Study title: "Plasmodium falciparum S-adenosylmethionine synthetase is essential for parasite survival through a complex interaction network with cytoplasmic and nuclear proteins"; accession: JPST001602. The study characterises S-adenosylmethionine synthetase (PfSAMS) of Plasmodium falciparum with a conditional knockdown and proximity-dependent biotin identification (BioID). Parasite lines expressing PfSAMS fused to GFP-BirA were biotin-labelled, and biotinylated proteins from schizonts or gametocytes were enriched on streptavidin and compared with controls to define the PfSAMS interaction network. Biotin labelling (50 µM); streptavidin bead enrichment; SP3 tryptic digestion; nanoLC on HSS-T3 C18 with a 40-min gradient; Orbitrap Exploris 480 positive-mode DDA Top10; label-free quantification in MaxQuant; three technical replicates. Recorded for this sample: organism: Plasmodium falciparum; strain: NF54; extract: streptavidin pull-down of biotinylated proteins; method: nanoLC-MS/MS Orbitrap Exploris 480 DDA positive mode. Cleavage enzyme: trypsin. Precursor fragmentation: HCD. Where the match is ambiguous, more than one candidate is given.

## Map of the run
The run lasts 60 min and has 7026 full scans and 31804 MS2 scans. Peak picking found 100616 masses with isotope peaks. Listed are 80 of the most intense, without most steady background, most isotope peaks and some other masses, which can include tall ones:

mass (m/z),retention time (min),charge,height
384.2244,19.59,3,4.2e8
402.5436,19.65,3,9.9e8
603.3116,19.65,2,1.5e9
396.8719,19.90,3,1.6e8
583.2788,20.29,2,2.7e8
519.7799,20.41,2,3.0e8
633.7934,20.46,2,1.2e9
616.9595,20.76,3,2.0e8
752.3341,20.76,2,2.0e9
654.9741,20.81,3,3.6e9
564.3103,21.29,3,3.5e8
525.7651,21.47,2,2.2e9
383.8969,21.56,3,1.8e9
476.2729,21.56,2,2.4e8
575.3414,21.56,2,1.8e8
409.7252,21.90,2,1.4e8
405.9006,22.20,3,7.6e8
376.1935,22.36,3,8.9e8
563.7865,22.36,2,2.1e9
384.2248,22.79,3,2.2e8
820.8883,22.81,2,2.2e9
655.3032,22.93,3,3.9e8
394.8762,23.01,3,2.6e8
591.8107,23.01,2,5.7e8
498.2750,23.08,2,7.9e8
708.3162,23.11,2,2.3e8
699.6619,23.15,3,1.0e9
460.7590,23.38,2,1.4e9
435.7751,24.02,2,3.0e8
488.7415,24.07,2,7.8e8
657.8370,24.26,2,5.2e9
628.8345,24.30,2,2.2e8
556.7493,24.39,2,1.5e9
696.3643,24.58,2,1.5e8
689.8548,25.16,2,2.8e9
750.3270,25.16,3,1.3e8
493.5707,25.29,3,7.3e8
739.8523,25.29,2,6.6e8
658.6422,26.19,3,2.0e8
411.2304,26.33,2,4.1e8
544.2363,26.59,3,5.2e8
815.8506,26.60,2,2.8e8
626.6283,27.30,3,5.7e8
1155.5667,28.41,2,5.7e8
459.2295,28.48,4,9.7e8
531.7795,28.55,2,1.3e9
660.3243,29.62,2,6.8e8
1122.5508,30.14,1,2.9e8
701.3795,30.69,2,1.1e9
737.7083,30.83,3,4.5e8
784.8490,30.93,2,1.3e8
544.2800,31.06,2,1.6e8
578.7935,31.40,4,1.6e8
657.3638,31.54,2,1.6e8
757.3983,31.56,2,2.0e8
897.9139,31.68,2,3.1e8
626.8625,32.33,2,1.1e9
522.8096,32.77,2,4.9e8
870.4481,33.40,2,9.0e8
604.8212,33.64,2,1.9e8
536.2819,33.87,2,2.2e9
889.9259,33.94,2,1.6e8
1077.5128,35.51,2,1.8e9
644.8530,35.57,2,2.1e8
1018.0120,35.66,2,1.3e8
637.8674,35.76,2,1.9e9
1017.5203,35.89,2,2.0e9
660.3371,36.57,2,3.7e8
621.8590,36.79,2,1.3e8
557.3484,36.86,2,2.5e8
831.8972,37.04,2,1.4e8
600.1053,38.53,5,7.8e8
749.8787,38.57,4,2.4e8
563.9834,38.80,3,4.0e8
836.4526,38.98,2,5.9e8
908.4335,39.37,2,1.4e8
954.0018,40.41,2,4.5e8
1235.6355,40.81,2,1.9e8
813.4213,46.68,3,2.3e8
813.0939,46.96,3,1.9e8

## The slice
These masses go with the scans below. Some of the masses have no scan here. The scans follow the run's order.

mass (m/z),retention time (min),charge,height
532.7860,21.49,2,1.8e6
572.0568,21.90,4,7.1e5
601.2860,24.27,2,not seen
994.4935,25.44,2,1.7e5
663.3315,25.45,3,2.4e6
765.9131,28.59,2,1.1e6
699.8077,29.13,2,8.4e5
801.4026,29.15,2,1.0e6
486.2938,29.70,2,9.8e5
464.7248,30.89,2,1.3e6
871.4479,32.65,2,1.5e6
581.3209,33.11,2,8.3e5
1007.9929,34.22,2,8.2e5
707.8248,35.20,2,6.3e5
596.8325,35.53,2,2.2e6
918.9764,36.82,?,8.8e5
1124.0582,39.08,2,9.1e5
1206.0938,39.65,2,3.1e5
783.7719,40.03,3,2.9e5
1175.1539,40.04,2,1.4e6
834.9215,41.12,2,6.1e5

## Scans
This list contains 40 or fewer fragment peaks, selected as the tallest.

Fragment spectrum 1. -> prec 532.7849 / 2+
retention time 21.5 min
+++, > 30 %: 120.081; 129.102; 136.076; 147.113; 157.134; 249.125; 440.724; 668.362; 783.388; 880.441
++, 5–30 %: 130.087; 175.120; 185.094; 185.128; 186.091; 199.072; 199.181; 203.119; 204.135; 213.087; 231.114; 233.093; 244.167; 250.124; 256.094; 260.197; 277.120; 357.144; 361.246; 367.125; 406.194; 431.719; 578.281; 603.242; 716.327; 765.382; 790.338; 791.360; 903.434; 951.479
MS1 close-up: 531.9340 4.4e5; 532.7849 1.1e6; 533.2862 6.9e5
Possible sequences: {"IAPDGSYTLK": "99%"}
Matched peaks: y8++ 440.724, y7+ 783.388, a2+ 157.134, y8+ 880.441, y1-H2O+ 129.102, y1+ 147.113, imm(Y) 136.076, y6+ 668.362, b2+ 185.128, y1-NH3+ 130.087, internal PD 213.087, internal PD-CO 185.094, y2+ 260.197, y8-H2O++ 431.719, y3+ 361.246, y9+ 951.479, y7-H2O+ 765.382

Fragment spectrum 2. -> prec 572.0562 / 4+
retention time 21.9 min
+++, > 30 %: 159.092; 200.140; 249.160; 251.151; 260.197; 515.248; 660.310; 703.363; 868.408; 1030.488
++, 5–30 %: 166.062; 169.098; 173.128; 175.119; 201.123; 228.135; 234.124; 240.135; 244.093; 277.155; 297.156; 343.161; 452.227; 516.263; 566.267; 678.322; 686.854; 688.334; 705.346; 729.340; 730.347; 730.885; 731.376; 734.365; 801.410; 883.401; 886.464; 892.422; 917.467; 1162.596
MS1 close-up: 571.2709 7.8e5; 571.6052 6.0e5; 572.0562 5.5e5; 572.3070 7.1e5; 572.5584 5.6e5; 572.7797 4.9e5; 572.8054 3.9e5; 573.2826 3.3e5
Possible sequences: {"LSVGSAPAAAAQVTTEKPSEDKK": "60%", "another sequence or form": "40%"}
Matched peaks: y6+ 703.363, b2+ 201.123, a2+ 173.128, y12-NH3++ 686.854, y10+ 1162.596, y13++ 730.885

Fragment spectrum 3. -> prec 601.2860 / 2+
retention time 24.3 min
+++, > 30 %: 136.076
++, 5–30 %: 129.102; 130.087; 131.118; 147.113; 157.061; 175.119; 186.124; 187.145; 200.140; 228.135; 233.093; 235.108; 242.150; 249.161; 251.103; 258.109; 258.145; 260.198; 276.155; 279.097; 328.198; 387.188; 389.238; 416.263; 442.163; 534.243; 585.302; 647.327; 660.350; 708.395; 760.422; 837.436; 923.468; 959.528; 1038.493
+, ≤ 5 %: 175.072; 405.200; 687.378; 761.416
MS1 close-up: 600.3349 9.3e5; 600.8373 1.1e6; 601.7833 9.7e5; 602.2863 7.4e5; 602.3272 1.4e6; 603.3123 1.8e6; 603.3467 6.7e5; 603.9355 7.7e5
Possible sequences: {"YDYIIEEEK": "99%"}
Matched peaks: imm(Y) 136.076, y1+ 147.113, y1-H2O+ 129.102, y5+ 647.327, y1-NH3+ 130.087, b2+ 279.097, a2+ 251.103, y7+ 923.468, y6+ 760.422, y2+ 276.155, y8+ 1038.493, y2-H2O+ 258.145, y4+ 534.243, y3-H2O+ 387.188, b3+ 442.163, y3+ 405.200

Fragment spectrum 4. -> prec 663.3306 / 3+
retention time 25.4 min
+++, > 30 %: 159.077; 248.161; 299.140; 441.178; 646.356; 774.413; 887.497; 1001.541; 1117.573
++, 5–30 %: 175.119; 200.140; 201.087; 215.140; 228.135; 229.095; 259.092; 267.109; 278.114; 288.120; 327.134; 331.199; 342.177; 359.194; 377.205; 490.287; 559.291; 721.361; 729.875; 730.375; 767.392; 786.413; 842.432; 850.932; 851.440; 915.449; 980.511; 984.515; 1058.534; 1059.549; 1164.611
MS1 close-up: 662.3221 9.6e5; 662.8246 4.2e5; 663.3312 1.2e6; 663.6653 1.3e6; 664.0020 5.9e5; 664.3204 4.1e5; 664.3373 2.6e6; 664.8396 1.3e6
Possible sequences: {"SAEEINNLHNVNYLETK": "99%"}
Matched peaks: b2+ 159.077, y2+ 248.161, y9+ 1117.573, y8+ 980.511, y13++ 786.413, y12++ M+1 730.375, y12++ 729.875, b3+ 288.120, y15++ 915.449, y14++ M+1 851.440, y14-NH3++ 842.432, y14++ 850.932, y6+ 767.392, y9++ 559.291, y3-H2O+ 359.194, y4+ 490.287, y12-NH3++ 721.361, y3+ 377.205, internal INN 342.177

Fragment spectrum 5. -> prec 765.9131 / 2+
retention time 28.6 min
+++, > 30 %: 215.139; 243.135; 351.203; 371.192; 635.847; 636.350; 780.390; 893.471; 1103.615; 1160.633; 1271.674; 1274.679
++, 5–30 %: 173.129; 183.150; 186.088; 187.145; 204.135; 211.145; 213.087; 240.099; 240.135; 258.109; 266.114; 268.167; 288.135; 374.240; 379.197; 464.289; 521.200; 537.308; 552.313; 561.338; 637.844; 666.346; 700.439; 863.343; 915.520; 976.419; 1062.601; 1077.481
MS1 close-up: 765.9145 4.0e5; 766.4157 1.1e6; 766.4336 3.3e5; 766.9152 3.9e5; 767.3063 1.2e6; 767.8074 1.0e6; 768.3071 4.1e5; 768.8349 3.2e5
Possible sequences: {"IEQGPLINEYNIK": "99%"}
Matched peaks: y6+ 780.390, a2+ 215.139, y10+ 1160.633, b2+ 243.135, y7+ 893.471, y9+ 1103.615, y11-H2O++ M+1 636.350, y11-H2O++ 635.847, b3+ 371.192, y11-NH3+ 1271.674, y4+ 537.308, y3+ 374.240, y9++ 552.313, internal QG 186.088, internal PL-CO 183.150, y5+ 666.346, internal EQ-H2O 240.099, internal NEYN 521.200, internal EQ 258.109, internal GPL 268.167, internal PL 211.145

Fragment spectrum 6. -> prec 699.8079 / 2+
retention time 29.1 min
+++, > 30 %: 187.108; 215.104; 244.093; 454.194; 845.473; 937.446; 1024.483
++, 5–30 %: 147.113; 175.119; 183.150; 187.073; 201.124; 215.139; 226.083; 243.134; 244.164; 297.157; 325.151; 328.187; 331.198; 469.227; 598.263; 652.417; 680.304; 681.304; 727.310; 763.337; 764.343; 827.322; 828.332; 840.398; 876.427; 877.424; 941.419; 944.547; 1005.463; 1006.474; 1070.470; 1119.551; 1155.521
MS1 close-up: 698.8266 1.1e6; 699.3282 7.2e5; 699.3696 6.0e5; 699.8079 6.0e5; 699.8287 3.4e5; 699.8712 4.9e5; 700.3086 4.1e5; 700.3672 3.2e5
Possible sequences: {"ENMSPIEYMER": "99%"}
Matched peaks: y7+ 937.446, b2+ 244.093, y8+ 1024.483, y8-H2O+ 1006.474, b2-H2O+ 226.083, y1+ 175.119, y5+ 727.310, y4+ 598.263, y9+ 1155.521, y6+ 840.398, y7++ 469.227, internal PIEYME 763.337

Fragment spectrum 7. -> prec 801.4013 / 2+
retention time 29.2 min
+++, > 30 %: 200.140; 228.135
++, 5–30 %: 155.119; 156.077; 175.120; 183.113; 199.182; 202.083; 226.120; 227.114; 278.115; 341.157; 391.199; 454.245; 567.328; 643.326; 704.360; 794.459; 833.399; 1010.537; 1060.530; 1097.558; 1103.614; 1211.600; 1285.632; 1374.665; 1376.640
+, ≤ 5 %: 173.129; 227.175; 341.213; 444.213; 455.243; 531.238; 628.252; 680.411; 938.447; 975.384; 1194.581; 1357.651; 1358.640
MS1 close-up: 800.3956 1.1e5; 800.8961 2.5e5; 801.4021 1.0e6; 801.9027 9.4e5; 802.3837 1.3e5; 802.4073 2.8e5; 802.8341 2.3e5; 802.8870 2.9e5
Possible sequences: {"NLYNSSENIIINAH": "99%"}
Matched peaks: a2+ 200.140, b2+ 228.135, y1+ 156.077, y3+ 341.157, y5+ 567.328, y4+ 454.245, b3+ 391.199, y11+ 1211.600, y10+ 1097.558, y2+ 227.114, y9+ 1010.537, internal YN 278.115, internal II-CO 199.182, y7+ 794.459, y12+ 1374.665, internal NS 202.083, internal II 227.175, y6+ 680.411, internal SENI 444.213, y11-NH3+ 1194.581

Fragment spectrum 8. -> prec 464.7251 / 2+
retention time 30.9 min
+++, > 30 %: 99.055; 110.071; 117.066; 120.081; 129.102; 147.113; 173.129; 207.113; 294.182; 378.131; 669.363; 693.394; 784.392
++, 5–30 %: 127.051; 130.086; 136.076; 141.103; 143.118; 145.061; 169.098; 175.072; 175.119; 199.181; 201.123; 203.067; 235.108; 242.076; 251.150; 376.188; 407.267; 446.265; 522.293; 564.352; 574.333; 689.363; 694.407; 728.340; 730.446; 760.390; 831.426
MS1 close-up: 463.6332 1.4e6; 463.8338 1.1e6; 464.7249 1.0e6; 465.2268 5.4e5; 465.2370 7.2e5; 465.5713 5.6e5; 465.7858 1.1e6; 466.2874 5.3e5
Possible sequences: {"GSDFDIFK": "99%"}
Matched peaks: imm(F) 120.081, a2+ 117.066, y1+ 147.113, y2+ 294.182, y6+ 784.392, internal DFD 378.131, y1-H2O+ 129.102, y5+ 669.363, b2+ 145.061, y1-NH3+ 130.086, y4+ 522.293, b3-H2O+ 242.076, b2-H2O+ 127.051, y3+ 407.267, internal SD 203.067, internal FDI 376.188, internal SD-CO 175.072

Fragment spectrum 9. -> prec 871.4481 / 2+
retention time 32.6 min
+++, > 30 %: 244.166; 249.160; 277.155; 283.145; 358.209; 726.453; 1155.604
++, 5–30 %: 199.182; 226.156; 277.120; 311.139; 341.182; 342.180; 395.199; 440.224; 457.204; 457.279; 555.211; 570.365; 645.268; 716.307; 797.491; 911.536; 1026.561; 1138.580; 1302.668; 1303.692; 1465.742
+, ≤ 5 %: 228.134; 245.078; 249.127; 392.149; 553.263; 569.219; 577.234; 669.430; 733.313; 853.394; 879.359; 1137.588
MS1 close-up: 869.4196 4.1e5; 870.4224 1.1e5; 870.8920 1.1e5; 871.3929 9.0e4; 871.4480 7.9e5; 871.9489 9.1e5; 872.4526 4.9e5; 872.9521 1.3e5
Possible sequences: {"YIYFEDNAGVIVNPK": "99%"}
Matched peaks: a2+ 249.160, b2+ 277.155, y2+ 244.166, internal YF-CO 283.145, y11+ 1155.604, y7+ 726.453, y3+ 358.209, y10+ 1026.561, y12+ 1302.668, y13+ 1465.742, y5+ 570.365, y4+ 457.279, y9+ 911.536, internal YF 311.139, y8+ 797.491, b3+ 440.224, y3-NH3+ 341.182, internal NAGV 342.180, y2-H2O+ 226.156, internal YFED 555.211, y11-NH3+ 1138.580, internal FE 277.120, internal IYFE 553.263, internal AGV 228.134, y11-H2O+ 1137.588, internal ED 245.078, internal FED 392.149, y6+ 669.430

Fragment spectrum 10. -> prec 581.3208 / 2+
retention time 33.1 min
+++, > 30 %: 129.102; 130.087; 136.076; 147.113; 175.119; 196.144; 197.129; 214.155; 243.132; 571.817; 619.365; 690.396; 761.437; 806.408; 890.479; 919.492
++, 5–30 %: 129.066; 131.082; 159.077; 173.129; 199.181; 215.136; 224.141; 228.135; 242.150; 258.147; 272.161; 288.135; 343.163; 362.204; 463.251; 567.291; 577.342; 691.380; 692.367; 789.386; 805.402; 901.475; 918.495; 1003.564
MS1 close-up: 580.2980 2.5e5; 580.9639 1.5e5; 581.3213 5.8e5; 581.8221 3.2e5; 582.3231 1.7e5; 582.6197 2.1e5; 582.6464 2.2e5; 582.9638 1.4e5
Possible sequences: {"SAIEAASMILR": "99%"}
Matched peaks: y8+ 890.479, y7+ 761.437, y6+ 690.396, y5+ 619.365, y1+ 175.119, a2+ 131.082, b2+ 159.077, b3+ 272.161, y9+ 1003.564

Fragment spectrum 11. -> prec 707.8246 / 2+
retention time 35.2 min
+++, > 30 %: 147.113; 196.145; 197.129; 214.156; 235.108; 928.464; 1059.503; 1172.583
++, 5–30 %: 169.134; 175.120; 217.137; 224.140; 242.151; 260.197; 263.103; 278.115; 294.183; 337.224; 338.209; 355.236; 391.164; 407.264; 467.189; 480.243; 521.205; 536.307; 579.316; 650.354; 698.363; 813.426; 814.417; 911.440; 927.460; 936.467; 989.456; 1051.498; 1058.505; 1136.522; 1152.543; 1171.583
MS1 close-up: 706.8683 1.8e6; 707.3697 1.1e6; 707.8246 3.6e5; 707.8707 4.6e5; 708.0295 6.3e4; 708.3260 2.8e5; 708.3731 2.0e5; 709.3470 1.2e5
Possible sequences: {"DFTDDEIVDAFK": "99%"}
Matched peaks: a2+ 235.108, y1+ 147.113, y10+ 1152.543, y8+ 936.467, y4+ 480.243, b2+ 263.103, y5+ 579.316, y9+ 1051.498, y2+ 294.183

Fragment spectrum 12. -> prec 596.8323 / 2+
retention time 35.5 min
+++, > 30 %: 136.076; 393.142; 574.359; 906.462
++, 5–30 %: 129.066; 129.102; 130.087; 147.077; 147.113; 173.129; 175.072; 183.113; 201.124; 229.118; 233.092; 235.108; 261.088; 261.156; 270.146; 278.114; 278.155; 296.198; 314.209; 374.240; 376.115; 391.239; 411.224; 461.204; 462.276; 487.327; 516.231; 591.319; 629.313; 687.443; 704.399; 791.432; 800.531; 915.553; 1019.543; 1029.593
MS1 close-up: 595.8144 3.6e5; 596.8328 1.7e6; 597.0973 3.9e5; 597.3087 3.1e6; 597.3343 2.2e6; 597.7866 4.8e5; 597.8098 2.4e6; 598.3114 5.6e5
Possible sequences: {"YNDLISLLNK": "99%"}
Matched peaks: imm(Y) 136.076, b3+ 393.142, y5+ 574.359, y6+ 687.443, y2+ 261.156, internal IS-CO 173.129, internal IS 201.124, y8+ 915.553, y1-H2O+ 129.102, b2+ 278.114, y1+ 147.113, y3+ 374.240, y7+ 800.531, b2-NH3+ 261.088, y1-NH3+ 130.087, y9+ 1029.593, internal DL 229.118, internal IS-H2O 183.113, internal LIS-H2O 296.198, internal LIS 314.209, b3-NH3+ 376.115, y4+ 487.327

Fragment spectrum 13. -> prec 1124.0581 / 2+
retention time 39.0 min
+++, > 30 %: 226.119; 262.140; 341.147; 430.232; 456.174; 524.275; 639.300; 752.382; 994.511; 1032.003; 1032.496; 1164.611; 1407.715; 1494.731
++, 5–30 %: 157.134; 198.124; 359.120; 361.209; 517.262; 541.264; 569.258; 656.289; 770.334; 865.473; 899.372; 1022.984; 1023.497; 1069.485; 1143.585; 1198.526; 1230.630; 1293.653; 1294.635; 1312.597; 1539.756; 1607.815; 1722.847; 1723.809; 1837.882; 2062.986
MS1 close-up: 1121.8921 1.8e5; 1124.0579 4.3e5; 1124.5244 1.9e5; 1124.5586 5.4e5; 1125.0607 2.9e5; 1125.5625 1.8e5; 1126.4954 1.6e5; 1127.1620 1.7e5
Possible sequences: {"AIPQDDLSNEGIEIIDYVDK": "99%"}
Matched peaks: y18++ M+1 1032.496, internal PQ 226.119, y18++ 1032.003, internal PQDD 456.174, y5+ 639.300, y10+ 1164.611, y13+ 1494.731, y4+ 524.275, y2+ 262.140, internal PQD 341.147, y8+ 994.511, y6+ 752.382, y12+ 1407.715, y16+ 1837.882, internal PQDDL 569.258, y7+ 865.473, y18-NH3++ 1023.497, y11+ 1293.653, a2+ 157.134, y3+ 361.209, y14+ 1607.815, b16+ 1723.809, internal PQ-CO 198.124, internal PQDDLS 656.289, y15+ 1722.847, internal QDD 359.120, y18-H2O++ 1022.984, y18+ 2062.986

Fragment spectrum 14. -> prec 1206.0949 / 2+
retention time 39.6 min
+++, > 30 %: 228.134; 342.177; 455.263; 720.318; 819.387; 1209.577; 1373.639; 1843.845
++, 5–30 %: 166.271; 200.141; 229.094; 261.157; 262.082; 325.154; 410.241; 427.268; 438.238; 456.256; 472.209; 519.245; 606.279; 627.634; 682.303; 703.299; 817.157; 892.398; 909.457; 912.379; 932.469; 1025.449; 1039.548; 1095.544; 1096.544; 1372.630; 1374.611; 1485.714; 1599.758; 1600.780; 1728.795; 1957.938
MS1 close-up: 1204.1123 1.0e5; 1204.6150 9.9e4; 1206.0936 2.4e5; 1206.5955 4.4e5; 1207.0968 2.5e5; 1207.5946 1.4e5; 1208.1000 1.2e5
Possible sequences: {"INNLIDENLYNYIVNSEENK": "99%"}
Matched peaks: b3+ 342.177, y7+ 819.387, y6+ 720.318, b4+ 455.263, b2+ 228.134, y11+ M+1 1373.639, y15+ 1843.845, y10+ 1209.577, y11+ 1372.630, internal NN 229.094, a4+ 427.268, y5+ 606.279, y8+ 932.469, y9+ M+1 1096.544, y13+ 1599.758, y12+ 1485.714, y14+ 1728.795, y9+ 1095.544, b9+ 1039.548, b4-NH3+ 438.238, a2+ 200.141, y4+ 519.245, y2+ 261.157, y6-NH3+ 703.299, b3-NH3+ 325.154, internal IDEN 472.209

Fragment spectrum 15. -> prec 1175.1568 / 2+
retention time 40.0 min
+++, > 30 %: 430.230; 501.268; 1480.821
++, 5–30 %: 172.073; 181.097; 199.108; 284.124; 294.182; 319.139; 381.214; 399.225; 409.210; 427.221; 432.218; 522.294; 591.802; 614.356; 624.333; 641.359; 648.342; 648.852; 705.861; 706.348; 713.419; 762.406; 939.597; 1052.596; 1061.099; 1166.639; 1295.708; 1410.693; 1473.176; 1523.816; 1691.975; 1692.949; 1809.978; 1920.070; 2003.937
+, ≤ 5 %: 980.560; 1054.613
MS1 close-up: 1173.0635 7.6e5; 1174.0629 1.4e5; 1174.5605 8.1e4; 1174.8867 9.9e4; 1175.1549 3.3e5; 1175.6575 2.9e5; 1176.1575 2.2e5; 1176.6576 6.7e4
Possible sequences: {"(+42.01)-SVPTLSNKPETVDLLVLAPGEK": "99%"}
Matched peaks: y4+ 430.230, y14+ 1480.821, y5+ 501.268, internal PTLSNK 641.359, y20++ 1061.099, b4-H2O+ 409.210, internal PT 199.108, b13+ 1410.693, y6+ 614.356, a4+ 399.225, b5-H2O+ 522.294, internal PGE 284.124, b13++ 705.861, b4+ 427.221, y7+ 713.419, y17+ 1809.978, internal PT-H2O 181.097, precursor-NH3++ 1166.639, b18+ 1920.070, b14++ 762.406, b12++ 648.342, y9+ 939.597, b14+ 1523.816, b12+ 1295.708, y20-NH3++ 1052.596, y10+ 1054.613

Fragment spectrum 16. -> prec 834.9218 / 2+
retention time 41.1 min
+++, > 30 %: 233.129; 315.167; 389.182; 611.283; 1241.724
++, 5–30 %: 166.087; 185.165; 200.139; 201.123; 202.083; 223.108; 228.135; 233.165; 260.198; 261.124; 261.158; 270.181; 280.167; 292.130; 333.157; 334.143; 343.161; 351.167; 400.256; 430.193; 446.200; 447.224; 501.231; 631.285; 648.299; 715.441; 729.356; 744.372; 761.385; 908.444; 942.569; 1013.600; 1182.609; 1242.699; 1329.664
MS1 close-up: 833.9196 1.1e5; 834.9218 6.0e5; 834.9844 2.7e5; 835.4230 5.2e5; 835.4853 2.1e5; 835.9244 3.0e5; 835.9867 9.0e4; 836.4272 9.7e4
Possible sequences: {"FLADSNIPSIPYQGF": "99%"}
Matched peaks: y5+ 611.283, internal PYQ 389.182, internal SNI 315.167, b7+ 761.385, y3-H2O+ 333.157, y1+ 166.087, y3+ 351.167, y8+ 908.444, a2+ 233.165, internal DSNI 430.193, b6+ 648.299, internal PYQG 446.200, y2+ 223.108, b2+ 261.158, b4+ 447.224, y3-NH3+ 334.143

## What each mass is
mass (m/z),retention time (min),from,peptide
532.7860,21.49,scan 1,IAPDGSYTLK
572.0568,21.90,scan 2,LSVGSAPAAAAQVTTEKPSEDKK (uncertain)
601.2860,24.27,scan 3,YDYIIEEEK
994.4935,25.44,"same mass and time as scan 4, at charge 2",SAEEINNLHNVNYLETK
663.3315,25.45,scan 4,SAEEINNLHNVNYLETK
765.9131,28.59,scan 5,IEQGPLINEYNIK
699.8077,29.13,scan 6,ENMSPIEYMER
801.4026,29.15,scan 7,NLYNSSENIIINAH
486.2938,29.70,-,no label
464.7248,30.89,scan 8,GSDFDIFK
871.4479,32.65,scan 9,YIYFEDNAGVIVNPK
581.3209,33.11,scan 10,SAIEAASMILR
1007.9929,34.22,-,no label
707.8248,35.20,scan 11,DFTDDEIVDAFK
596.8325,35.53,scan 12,YNDLISLLNK
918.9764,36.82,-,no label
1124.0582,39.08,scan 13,AIPQDDLSNEGIEIIDYVDK
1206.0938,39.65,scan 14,INNLIDENLYNYIVNSEENK
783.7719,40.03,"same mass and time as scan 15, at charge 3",(+42.01)-SVPTLSNKPETVDLLVLAPGEK
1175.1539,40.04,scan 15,(+42.01)-SVPTLSNKPETVDLLVLAPGEK
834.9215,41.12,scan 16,FLADSNIPSIPYQGF